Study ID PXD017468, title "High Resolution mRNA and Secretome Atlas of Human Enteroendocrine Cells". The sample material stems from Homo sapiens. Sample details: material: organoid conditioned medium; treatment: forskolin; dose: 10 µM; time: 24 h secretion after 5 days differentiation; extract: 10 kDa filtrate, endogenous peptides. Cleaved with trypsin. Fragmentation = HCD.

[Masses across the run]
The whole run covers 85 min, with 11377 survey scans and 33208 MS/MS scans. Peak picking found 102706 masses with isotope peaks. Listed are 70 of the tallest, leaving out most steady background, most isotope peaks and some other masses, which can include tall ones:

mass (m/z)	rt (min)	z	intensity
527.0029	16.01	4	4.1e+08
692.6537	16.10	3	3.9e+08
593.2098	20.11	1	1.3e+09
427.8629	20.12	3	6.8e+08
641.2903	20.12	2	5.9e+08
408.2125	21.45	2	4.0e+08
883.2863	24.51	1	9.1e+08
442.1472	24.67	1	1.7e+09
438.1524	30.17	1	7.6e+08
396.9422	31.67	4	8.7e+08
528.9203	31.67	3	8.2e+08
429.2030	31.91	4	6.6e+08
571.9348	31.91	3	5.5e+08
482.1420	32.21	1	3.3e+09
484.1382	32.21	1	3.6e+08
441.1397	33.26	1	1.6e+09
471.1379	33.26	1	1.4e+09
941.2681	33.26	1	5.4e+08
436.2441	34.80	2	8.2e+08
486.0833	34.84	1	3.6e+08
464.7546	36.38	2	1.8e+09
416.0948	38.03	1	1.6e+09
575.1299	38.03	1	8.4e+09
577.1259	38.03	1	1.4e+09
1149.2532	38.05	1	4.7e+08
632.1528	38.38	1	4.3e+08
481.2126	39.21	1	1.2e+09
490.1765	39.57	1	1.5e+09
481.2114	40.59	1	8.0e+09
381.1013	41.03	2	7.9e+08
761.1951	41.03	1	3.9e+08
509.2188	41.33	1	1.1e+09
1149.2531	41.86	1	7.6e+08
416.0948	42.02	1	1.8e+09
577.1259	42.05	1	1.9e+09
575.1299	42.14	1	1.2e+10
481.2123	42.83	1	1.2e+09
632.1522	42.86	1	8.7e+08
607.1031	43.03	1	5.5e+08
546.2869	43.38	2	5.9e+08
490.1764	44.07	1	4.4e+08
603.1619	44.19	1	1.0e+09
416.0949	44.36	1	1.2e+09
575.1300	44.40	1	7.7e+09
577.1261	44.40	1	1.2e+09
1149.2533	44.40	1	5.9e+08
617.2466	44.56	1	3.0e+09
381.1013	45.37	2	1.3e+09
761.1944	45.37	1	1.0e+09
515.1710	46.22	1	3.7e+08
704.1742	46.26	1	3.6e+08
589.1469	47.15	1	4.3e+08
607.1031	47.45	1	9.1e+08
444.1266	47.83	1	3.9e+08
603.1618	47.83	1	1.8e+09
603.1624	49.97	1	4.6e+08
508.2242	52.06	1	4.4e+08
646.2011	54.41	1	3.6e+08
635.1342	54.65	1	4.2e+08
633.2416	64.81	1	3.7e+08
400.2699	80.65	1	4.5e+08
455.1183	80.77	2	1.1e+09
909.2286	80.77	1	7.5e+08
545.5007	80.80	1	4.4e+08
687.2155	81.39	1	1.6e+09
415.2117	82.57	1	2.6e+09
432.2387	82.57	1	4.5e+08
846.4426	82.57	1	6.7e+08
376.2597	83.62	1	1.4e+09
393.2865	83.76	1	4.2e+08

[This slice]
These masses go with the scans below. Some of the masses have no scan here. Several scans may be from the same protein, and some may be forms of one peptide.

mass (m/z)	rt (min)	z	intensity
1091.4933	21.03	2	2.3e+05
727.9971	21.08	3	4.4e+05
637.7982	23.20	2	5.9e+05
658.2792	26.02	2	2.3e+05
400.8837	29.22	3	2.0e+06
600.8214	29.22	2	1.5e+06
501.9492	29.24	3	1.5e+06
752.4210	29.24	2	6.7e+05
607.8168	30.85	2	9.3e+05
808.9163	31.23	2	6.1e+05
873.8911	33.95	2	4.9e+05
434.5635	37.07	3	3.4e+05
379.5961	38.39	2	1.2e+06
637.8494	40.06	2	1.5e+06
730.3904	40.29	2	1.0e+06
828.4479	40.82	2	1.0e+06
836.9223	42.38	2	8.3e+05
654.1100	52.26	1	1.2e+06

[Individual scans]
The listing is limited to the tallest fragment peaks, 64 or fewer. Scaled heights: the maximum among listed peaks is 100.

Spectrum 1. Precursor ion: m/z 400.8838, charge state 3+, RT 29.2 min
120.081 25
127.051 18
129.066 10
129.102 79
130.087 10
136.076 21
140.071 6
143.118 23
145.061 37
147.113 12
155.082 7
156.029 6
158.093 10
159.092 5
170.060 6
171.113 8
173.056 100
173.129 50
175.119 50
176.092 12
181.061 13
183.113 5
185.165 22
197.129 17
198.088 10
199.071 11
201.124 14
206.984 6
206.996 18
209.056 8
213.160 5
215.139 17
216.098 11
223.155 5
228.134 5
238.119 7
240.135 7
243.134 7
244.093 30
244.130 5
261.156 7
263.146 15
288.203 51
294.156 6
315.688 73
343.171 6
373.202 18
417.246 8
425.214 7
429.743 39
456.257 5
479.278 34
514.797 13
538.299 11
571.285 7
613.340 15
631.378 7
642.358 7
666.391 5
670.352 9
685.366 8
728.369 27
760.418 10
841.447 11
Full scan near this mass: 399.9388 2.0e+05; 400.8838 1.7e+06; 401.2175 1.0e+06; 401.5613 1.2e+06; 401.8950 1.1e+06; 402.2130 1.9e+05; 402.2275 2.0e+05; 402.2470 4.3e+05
Assigned peaks:
| m/z | ion |
|---|---|
| 129.066 | internal-GA |
| 143.118 | internal-AV-CO |
| 145.061 | a2+ |
| 158.093 | y1-NH3+ |
| 171.113 | internal-AV |
| 173.056 | b2+ |
| 175.119 | y1+ |
| 185.165 | internal-VL-CO |
| 213.160 | internal-VL |
| 215.139 | internal-EL-CO |
| 216.098 | a3+ |
| 228.134 | internal-GAV |
| 243.134 | internal-EL |
| 244.093 | b3+ |
| 288.203 | y2+ |
| 315.688 | y5++ |
| 343.171 | internal-GRE |
| 373.202 | y6++ |
| 417.246 | y3+ |
| 429.743 | y7++ |
| 456.257 | internal-GREL |
| 479.278 | y8++ |
| 514.797 | y9++ |
| 613.340 | y5-NH3+ |
| 728.369 | y6-NH3+ |
| 841.447 | y7-NH3+ |
Proposed sequence: DGAVLDGRELR
Chance of being right: 0.99
Close rivals: none close
Protein: Serine/arginine-rich splicing factor 2 (SRSF2, Q01130)

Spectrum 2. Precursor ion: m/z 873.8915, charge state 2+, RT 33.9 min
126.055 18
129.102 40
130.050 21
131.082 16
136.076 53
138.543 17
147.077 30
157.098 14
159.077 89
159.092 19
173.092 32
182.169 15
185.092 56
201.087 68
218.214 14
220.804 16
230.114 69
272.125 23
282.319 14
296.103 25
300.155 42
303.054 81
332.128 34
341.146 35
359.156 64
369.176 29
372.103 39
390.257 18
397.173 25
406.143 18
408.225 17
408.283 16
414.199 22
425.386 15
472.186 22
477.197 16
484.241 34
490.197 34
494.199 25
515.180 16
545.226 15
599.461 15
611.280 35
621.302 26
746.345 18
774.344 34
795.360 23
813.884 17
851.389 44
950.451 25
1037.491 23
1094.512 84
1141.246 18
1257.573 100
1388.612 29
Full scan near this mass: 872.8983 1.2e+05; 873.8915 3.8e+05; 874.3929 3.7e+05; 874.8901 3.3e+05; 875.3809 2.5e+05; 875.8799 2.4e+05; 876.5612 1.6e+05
Assigned peaks:
| m/z | ion |
|---|---|
| 131.082 | a2+ |
| 136.076 | imm. Y |
| 159.077 | b2+ |
| 173.092 | internal-AE-CO |
| 185.092 | y2-H2O+ |
| 201.087 | internal-AE |
| 230.114 | b3+ |
| 272.125 | internal-AAE |
| 300.155 | y3+ |
| 332.128 | internal-AEM |
| 341.146 | b4-H2O+ |
| 359.156 | b4+ |
| 369.176 | y4-H2O+ |
| 472.186 | b5-H2O+ |
| 484.241 | y5+ |
| 490.197 | b5+ |
| 621.302 | y6+ |
| 851.389 | y8+ |
| 950.451 | y9+ |
| 1037.491 | y10+ |
| 1094.512 | y11+ |
| 1257.573 | y12+ |
| 1388.612 | y13+ |
Proposed sequence: SAAEMYGSVTEHPSPSP
Chance of being right: 0.99
Close rivals: none close
Protein: Heterogeneous nuclear ribonucleoproteins C1/C2 (HNRNPC, P07910)

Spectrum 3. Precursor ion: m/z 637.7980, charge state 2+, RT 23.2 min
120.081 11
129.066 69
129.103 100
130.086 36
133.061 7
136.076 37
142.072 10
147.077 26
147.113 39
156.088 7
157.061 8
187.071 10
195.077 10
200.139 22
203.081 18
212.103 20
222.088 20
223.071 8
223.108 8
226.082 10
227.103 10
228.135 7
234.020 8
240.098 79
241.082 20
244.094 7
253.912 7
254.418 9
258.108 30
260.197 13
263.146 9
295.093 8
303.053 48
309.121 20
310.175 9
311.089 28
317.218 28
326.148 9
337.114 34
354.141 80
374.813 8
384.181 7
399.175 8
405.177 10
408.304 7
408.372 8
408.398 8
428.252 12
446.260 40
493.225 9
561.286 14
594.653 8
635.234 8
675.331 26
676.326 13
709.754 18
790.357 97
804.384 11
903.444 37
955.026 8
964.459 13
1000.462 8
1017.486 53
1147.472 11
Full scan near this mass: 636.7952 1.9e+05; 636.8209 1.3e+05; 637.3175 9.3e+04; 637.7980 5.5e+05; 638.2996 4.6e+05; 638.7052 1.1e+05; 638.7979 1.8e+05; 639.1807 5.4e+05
Assigned peaks:
| m/z | ion |
|---|---|
| 129.103 | y1-H2O+ |
| 130.086 | y1-NH3+ |
| 147.113 | y1+ |
| 187.071 | internal-EG |
| 200.139 | internal-NL-CO |
| 228.135 | internal-NL |
| 240.098 | b2-H2O+ |
| 241.082 | b2-NH3+ |
| 258.108 | b2+ |
| 260.197 | y2+ |
| 317.218 | y3+ |
| 354.141 | b3-H2O+ |
| 428.252 | y4-H2O+ |
| 446.260 | y4+ |
| 561.286 | y5+ |
| 675.331 | y6+ |
| 790.357 | y7+ |
| 903.444 | y8+ |
| 1000.462 | y9-NH3+ |
| 1017.486 | y9+ |
Proposed sequence: EQNLDNDEGLK
Chance of being right: 0.99
Close rivals: none close
Protein: Programmed cell death 6-interacting protein (PDCD6IP, Q8WUM4)

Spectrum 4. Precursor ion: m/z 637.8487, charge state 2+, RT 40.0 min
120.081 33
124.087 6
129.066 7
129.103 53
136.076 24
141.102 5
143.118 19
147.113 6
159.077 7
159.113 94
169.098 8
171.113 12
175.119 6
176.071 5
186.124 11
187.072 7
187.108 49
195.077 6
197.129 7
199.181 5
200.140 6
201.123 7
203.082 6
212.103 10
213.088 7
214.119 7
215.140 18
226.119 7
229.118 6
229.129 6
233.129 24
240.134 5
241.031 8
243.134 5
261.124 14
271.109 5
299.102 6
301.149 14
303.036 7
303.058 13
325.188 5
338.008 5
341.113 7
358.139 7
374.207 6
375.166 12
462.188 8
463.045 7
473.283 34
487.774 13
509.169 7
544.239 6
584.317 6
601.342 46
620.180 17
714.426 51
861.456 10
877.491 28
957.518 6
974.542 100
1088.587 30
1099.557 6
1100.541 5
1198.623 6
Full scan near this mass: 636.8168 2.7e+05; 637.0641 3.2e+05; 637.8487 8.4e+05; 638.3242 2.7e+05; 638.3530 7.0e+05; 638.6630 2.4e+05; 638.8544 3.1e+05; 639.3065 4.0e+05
Assigned peaks:
| m/z | ion |
|---|---|
| 136.076 | imm. Y |
| 159.113 | a2+ |
| 169.098 | b2-H2O+ |
| 186.124 | internal-VN-CO |
| 187.108 | b2+ |
| 212.103 | internal-NP |
| 214.119 | internal-VN |
| 233.129 | internal-PY-CO |
| 261.124 | internal-PY |
| 301.149 | b3+ |
| 374.207 | internal-PYL |
| 375.166 | internal-NPY |
| 473.283 | y4+ |
| 487.774 | y8++ |
| 544.239 | b5-NH3+ |
| 584.317 | y5-NH3+ |
| 601.342 | y5+ |
| 714.426 | y6+ |
| 877.491 | y7+ |
| 957.518 | y8-NH3+ |
| 974.542 | y8+ |
| 1088.587 | y9+ |
Proposed sequence: SVNPYLQGQRL
Chance of being right: 0.99
Close rivals: none close
Protein: Neuroendocrine protein 7B2 (SCG5, P05408)

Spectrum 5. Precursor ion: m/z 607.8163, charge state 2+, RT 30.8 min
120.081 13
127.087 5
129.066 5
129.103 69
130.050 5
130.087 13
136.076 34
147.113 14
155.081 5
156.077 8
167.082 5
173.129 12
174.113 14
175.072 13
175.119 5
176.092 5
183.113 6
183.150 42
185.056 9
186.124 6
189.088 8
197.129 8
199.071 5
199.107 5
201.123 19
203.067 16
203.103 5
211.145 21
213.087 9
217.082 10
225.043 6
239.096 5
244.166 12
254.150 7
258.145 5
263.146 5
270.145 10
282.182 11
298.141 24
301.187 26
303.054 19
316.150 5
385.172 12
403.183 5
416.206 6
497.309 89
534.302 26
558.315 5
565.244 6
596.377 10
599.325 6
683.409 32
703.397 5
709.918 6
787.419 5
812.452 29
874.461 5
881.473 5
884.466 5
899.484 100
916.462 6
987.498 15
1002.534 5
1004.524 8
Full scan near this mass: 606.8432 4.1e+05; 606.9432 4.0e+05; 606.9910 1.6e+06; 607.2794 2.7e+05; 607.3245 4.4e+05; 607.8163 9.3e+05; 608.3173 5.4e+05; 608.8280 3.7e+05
Assigned peaks:
| m/z | ion |
|---|---|
| 127.087 | internal-GP-CO |
| 129.103 | y1-H2O+ |
| 130.087 | y1-NH3+ |
| 147.113 | y1+ |
| 155.081 | internal-GP |
| 173.129 | internal-SI-CO |
| 175.072 | a2+ |
| 183.113 | internal-SI-H2O |
| 185.056 | b2-H2O+ |
| 189.088 | internal-SE-CO |
| 197.129 | internal-VP |
| 199.071 | internal-SE-H2O |
| 201.123 | internal-SI |
| 203.067 | b2+ |
| 217.082 | internal-SE |
| 244.166 | y2+ |
| 254.150 | internal-PVG |
| 298.141 | b3-H2O+ |
| 301.187 | y3+ |
| 316.150 | b3+ |
| 385.172 | b4-H2O+ |
| 403.183 | b4+ |
| 497.309 | y5+ |
| 596.377 | y6+ |
| 683.409 | y7+ |
| 812.452 | y8+ |
| 881.473 | y9-H2O+ |
| 899.484 | y9+ |
Proposed sequence: DSISESVPVGPK
Chance of being right: 0.99
Close rivals: none close
Protein: Ubiquitin carboxyl-terminal hydrolase 5 (USP5, P45974)

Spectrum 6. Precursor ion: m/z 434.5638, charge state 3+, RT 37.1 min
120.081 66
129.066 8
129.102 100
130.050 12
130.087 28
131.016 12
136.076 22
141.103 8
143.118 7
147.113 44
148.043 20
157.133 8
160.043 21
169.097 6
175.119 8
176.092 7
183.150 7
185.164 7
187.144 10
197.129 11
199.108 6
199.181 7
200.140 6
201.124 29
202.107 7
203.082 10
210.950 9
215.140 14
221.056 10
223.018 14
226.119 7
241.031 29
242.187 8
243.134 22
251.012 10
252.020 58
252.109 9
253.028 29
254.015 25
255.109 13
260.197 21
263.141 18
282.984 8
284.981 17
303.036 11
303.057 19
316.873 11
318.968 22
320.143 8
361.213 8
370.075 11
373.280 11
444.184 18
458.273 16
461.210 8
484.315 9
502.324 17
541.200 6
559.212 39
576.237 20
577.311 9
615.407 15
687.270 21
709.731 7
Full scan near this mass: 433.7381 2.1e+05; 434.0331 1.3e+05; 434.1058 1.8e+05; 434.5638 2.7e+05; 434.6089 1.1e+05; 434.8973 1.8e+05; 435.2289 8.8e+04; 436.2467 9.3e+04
Assigned peaks:
| m/z | ion |
|---|---|
| 129.102 | y1-H2O+ |
| 130.087 | y1-NH3+ |
| 147.113 | y1+ |
| 187.144 | y3++ |
| 242.187 | y2-H2O+ |
| 255.109 | b2-NH3+ |
| 260.197 | y2+ |
| 373.280 | y3+ |
| 444.184 | b4+ |
| 484.315 | y4-H2O+ |
| 502.324 | y4+ |
| 541.200 | b5-H2O+ |
| 559.212 | b5+ |
| 615.407 | y5+ |
| 687.270 | b6+ |
Proposed sequence: DRGDDQLELIK
Chance of being right: 0.99
Close rivals: none close
Protein: Heterogeneous nuclear ribonucleoproteins C1/C2 (HNRNPC, P07910)

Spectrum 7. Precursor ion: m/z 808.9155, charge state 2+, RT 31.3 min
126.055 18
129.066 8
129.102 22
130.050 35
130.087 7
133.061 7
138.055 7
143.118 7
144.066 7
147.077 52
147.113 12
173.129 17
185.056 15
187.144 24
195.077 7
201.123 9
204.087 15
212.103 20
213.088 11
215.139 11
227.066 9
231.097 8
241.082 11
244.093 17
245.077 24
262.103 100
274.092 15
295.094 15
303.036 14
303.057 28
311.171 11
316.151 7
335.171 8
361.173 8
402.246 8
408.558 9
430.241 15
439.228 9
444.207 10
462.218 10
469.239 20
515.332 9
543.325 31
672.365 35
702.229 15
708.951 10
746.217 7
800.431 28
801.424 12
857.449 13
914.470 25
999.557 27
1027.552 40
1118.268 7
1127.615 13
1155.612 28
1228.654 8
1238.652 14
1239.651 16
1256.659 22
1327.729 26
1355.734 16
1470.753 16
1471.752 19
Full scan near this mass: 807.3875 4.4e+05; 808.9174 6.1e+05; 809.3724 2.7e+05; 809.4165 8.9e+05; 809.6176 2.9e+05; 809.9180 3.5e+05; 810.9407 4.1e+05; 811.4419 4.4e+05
Assigned peaks:
| m/z | ion |
|---|---|
| 129.066 | y1-H2O+ |
| 130.050 | y1-NH3+ |
| 147.077 | y1+ |
| 173.129 | internal-TV-CO |
| 201.123 | internal-TV |
| 244.093 | y2-H2O+ |
| 245.077 | y2-NH3+ |
| 262.103 | y2+ |
| 316.151 | internal-TVD |
| 361.173 | y3+ |
| 402.246 | a4+ |
| 430.241 | b4+ |
| 444.207 | y4-H2O+ |
| 462.218 | y4+ |
| 515.332 | a5+ |
| 543.325 | b5+ |
| 672.365 | b6+ |
| 800.431 | b7+ |
| 857.449 | b8+ |
| 914.470 | b9+ |
| 999.557 | a10+ |
| 1027.552 | b10+ |
| 1127.615 | a11+ |
| 1155.612 | b11+ |
| 1238.652 | b12-H2O+ |
| 1239.651 | b12-H2O+ M+1 |
| 1256.659 | b12+ |
| 1327.729 | a13+ |
| 1355.734 | b13+ |
| 1470.753 | b14+ |
| 1471.752 | b14+ M+1 |
Proposed sequence: SRSVIEQGGIQTVDQ
Chance of being right: 0.99
Close rivals: none close
Protein: Programmed cell death 6-interacting protein (PDCD6IP, Q8WUM4)

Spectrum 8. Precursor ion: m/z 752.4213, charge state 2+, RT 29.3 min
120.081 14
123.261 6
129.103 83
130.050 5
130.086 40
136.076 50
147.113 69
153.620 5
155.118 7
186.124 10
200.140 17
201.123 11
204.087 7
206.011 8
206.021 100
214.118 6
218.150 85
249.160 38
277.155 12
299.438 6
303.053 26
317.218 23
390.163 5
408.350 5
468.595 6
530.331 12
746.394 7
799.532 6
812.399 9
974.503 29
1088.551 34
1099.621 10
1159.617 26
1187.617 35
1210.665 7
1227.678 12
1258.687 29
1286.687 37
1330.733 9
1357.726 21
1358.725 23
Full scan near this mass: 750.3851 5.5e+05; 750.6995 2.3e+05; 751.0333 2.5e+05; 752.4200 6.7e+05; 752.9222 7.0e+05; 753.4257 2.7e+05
Assigned peaks:
| m/z | ion |
|---|---|
| 129.103 | y1-H2O+ |
| 130.086 | y1-NH3+ |
| 136.076 | imm. Y |
| 147.113 | y1+ |
| 186.124 | internal-NV-CO |
| 200.140 | y2-H2O+ |
| 201.123 | y2-NH3+ |
| 214.118 | internal-NV |
| 218.150 | y2+ |
| 249.160 | a2+ |
| 277.155 | b2+ |
| 317.218 | y3+ |
| 530.331 | y5+ |
| 746.394 | b6+ |
| 974.503 | b8+ |
| 1088.551 | b9+ |
| 1099.621 | y10+ |
| 1159.617 | a10+ |
| 1187.617 | b10+ |
| 1210.665 | y11-NH3+ |
| 1227.678 | y11+ |
| 1258.687 | a11+ |
| 1286.687 | b11+ |
| 1357.726 | b12+ |
| 1358.725 | b12+ M+1 |
Proposed sequence: YLQGQRLDNVVAK
Chance of being right: 0.99
Close rivals: none close
Protein: Neuroendocrine protein 7B2 (SCG5, P05408)

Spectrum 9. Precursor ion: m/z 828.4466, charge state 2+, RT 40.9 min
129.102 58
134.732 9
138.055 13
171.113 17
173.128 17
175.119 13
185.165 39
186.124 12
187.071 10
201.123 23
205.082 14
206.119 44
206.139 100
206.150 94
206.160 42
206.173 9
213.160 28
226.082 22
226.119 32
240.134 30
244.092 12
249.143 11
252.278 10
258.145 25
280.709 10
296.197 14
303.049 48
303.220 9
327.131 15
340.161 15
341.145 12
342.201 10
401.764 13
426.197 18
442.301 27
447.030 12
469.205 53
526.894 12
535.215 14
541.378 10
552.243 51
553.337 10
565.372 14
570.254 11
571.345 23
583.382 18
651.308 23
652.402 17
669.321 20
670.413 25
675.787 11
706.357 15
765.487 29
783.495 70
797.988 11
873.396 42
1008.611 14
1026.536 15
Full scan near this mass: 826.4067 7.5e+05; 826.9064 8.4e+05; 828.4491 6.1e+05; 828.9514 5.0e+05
Assigned peaks:
| m/z | ion |
|---|---|
| 185.165 | a2+ |
| 187.071 | y2-H2O+ |
| 205.082 | y2+ |
| 213.160 | b2+ |
| 340.161 | internal-PQN |
| 342.201 | b3+ |
| 442.301 | internal-KLSL |
| 469.205 | internal-PQNE |
| 565.372 | b5-H2O+ |
| 570.254 | internal-PQNET |
| 583.382 | b5+ |
| 652.402 | b6-H2O+ |
| 669.321 | internal-PQNETV |
| 670.413 | b6+ |
| 765.487 | b7-H2O+ |
| 783.495 | b7+ |
| 873.396 | y8+ |
| 1008.611 | b9+ |
Proposed sequence: LVEKLSLPQNETVAD
Chance of being right: 0.99
Close rivals: none close
Protein: Echinoderm microtubule-associated protein-like 4 (EML4, Q9HC35)

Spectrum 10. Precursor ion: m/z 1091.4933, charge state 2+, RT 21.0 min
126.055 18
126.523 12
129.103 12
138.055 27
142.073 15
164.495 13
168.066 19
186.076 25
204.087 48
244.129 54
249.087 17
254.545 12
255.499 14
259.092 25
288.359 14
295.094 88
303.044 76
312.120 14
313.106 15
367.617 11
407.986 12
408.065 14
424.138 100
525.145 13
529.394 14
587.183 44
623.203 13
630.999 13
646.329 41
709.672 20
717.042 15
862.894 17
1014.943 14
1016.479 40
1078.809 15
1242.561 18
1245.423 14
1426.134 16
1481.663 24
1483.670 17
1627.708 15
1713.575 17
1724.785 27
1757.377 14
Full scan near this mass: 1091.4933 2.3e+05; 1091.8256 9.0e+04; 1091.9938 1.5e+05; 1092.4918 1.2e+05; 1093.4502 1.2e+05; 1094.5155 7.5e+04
Assigned peaks:
| m/z | ion |
|---|---|
| 244.129 | y2+ |
| 259.092 | b2+ |
| 312.120 | b3-H2O+ |
| 646.329 | y6+ |
| 862.894 | y18++ |
| 1016.479 | y10+ |
| 1242.561 | y12+ |
| 1483.670 | y15+ |
| 1627.708 | y17+ |
| 1724.785 | y18+ |
Proposed sequence: EEAQPGSGPSPEPEGSPPAHPQ
Chance of being right: 0.90
Close rivals: none close
Protein: Myosin-14 (MYH14, Q7Z406)

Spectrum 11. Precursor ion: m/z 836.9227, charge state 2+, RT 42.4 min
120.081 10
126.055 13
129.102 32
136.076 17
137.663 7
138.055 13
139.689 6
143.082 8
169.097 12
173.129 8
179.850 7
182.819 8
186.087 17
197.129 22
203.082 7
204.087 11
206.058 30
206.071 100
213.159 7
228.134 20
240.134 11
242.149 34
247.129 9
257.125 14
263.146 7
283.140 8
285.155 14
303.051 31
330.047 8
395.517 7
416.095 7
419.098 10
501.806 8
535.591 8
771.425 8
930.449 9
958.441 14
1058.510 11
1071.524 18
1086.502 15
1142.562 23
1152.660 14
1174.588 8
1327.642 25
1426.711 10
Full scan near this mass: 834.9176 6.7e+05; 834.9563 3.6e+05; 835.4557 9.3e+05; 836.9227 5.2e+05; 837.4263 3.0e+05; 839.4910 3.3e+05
Assigned peaks:
| m/z | ion |
|---|---|
| 143.082 | b2+ |
| 228.134 | internal-VAG |
| 242.149 | b3+ |
| 247.129 | y2+ |
| 257.125 | internal-AGQ |
| 285.155 | internal-GQV |
| 930.449 | a10+ |
| 958.441 | b10+ |
| 1071.524 | b11+ |
| 1142.562 | b12+ |
| 1174.588 | y11+ |
| 1327.642 | b14+ |
| 1426.711 | b15+ |
Proposed sequence: AAVAGEDGRMIAGQVLD
Chance of being right: 0.99
Close rivals: none close
Protein: Heterogeneous nuclear ribonucleoproteins C1/C2 (HNRNPC, P07910)

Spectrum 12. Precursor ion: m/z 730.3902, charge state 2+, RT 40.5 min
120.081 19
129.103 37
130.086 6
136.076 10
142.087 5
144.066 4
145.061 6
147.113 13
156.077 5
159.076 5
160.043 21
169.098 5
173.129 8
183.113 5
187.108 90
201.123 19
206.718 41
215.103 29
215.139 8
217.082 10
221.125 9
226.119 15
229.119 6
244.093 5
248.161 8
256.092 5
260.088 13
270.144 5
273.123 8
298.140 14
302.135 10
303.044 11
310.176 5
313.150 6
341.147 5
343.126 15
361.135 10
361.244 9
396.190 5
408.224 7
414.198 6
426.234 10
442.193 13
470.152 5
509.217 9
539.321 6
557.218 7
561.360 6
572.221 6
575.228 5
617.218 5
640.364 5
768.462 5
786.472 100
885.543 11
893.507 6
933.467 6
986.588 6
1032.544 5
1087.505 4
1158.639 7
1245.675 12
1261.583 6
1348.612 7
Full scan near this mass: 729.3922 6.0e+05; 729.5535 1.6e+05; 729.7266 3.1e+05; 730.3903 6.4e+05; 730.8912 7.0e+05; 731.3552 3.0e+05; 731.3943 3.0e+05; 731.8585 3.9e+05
Assigned peaks:
| m/z | ion |
|---|---|
| 129.103 | y1-H2O+ |
| 130.086 | y1-NH3+ |
| 145.061 | internal-SG |
| 147.113 | y1+ |
| 173.129 | internal-TV-CO |
| 183.113 | internal-TV-H2O |
| 187.108 | a2+ |
| 201.123 | internal-TV |
| 215.103 | b2+ |
| 215.139 | internal-LT |
| 217.082 | internal-DT |
| 226.119 | internal-PQ |
| 248.161 | y2+ |
| 260.088 | internal-SGD |
| 302.135 | b3+ |
| 313.150 | internal-PQS |
| 341.147 | b4-H2O+ |
| 361.135 | internal-SGDT |
| 361.244 | y3+ |
| 426.234 | internal-TVPQ |
| 539.321 | internal-PQSIL |
| 557.218 | b6-H2O+ |
| 561.360 | y5+ |
| 575.228 | b6+ |
| 640.364 | internal-PQSILT |
| 768.462 | y7-H2O+ |
| 786.472 | y7+ |
| 885.543 | y8+ |
| 986.588 | y9+ |
| 1158.639 | y11+ |
| 1245.675 | y12+ |
Proposed sequence: DVSGDTVPQSILTK
Chance of being right: 0.99
Close rivals: none close
Protein: Programmed cell death 6-interacting protein (PDCD6IP, Q8WUM4)

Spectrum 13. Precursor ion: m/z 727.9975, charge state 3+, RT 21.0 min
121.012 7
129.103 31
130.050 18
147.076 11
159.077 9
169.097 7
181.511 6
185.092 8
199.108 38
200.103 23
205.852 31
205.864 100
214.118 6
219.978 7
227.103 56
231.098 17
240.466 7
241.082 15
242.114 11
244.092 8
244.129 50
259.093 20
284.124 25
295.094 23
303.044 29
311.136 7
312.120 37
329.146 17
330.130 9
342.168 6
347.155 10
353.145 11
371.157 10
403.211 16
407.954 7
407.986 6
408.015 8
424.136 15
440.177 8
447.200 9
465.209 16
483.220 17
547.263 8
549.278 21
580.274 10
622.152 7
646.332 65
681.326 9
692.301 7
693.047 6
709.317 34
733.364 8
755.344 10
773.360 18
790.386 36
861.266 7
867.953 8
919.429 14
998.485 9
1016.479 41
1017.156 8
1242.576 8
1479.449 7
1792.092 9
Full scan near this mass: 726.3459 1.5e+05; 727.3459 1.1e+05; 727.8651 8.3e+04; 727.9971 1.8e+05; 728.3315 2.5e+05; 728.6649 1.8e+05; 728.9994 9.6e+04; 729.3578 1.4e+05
The same neutral mass as scan 10, in a different charge state and at about the same time. Recurring here: that scan's b2+, y2+, y6+, y10+ and y12+.
Assigned peaks:
| m/z | ion |
|---|---|
| 130.050 | y1-NH3+ |
| 147.076 | y1+ |
| 169.097 | internal-PA |
| 185.092 | internal-PS |
| 200.103 | internal-AQ |
| 227.103 | y2-NH3+ |
| 231.098 | a2+ |
| 241.082 | b2-H2O+ |
| 242.114 | internal-PGS |
| 244.129 | y2+ |
| 259.093 | b2+ |
| 284.124 | internal-PEG |
| 311.136 | internal-EAQ-H2O |
| 312.120 | b3-H2O+ |
| 329.146 | internal-EAQ |
| 330.130 | b3+ |
| 371.157 | internal-PEGS |
| 403.211 | internal-PPAH |
| 440.177 | b4-H2O+ |
| 483.220 | internal-PGSGPS |
| 549.278 | y5+ |
| 646.332 | y6+ |
| 733.364 | y7+ |
| 773.360 | y8-NH3+ |
| 790.386 | y8+ |
| 919.429 | y9+ |
| 1016.479 | y10+ |
| 1242.576 | y12+ |
Proposed sequence: EEAQPGSGPSPEPEGSPPAHPQ
Chance of being right: 0.99
Close rivals: none close
Protein: Myosin-14 (MYH14, Q7Z406)

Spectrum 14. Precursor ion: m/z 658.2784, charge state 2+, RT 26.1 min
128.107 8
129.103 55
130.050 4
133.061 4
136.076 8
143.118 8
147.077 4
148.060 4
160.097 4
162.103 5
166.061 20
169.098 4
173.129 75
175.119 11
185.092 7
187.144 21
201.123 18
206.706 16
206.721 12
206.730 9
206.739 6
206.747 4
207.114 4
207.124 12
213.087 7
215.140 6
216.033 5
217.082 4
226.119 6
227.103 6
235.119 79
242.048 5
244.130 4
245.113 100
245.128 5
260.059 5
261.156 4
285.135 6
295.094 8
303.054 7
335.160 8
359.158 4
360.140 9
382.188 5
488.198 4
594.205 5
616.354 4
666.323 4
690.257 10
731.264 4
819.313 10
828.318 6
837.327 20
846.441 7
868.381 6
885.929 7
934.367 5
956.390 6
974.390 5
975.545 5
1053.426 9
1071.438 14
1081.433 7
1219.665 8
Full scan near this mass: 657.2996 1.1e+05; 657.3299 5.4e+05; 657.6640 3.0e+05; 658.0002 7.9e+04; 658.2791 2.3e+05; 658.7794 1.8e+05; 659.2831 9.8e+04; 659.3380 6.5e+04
Assigned peaks:
| m/z | ion |
|---|---|
| 130.050 | y1-H2O+ |
| 148.060 | y1+ |
| 207.124 | a2+ |
| 227.103 | y2-H2O+ |
| 235.119 | b2+ |
| 245.113 | y2+ |
| 359.158 | internal-DKD |
| 360.140 | y3+ |
| 382.188 | b3+ |
| 488.198 | internal-DEDK |
| 828.318 | b7+ |
| 934.367 | y8+ |
| 1053.426 | b9-H2O+ |
| 1071.438 | b9+ |
| 1081.433 | y9+ |
Proposed sequence: PHFSDEDKDPE
Chance of being right: 0.99
Close rivals: none close
Protein: Neuroendocrine protein 7B2 (SCG5, P05408)

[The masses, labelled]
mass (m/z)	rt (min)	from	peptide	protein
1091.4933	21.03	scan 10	EEAQPGSGPSPEPEGSPPAHPQ	MYH14
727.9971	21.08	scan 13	EEAQPGSGPSPEPEGSPPAHPQ	MYH14
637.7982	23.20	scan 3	EQNLDNDEGLK	PDCD6IP
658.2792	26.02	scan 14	PHFSDEDKDPE	SCG5
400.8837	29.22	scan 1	DGAVLDGRELR	SRSF2
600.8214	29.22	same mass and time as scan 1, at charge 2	DGAVLDGRELR	SRSF2
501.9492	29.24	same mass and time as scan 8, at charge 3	YLQGQRLDNVVAK	SCG5
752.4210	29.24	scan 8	YLQGQRLDNVVAK	SCG5
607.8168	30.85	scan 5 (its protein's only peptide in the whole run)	DSISESVPVGPK	USP5 (rests on one peptide)
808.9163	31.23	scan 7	SRSVIEQGGIQTVDQ	PDCD6IP
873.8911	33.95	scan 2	SAAEMYGSVTEHPSPSP	HNRNPC
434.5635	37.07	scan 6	DRGDDQLELIK	HNRNPC
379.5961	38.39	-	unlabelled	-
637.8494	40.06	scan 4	SVNPYLQGQRL	SCG5
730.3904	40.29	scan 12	DVSGDTVPQSILTK	PDCD6IP
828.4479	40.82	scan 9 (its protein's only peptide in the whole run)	LVEKLSLPQNETVAD	EML4 (rests on one peptide)
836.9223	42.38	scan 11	AAVAGEDGRMIAGQVLD	HNRNPC
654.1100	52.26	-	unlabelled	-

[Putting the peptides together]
- Scans 2, 6 and 11: 3 peptides of Heterogeneous nuclear ribonucleoproteins C1/C2 (HNRNPC, P07910). These scans cover residues 65-81, 100-116 and 274-284 of its 306 residues.
- Scans 3, 7 and 12: 3 peptides of Programmed cell death 6-interacting protein (PDCD6IP, Q8WUM4). These scans cover residues 137-147 and 407-435 of its 868 residues.
- Scans 4, 8 and 14: 3 peptides of Neuroendocrine protein 7B2 (SCG5, P05408). These scans cover residues 182-198 and 202-212 of its 212 residues.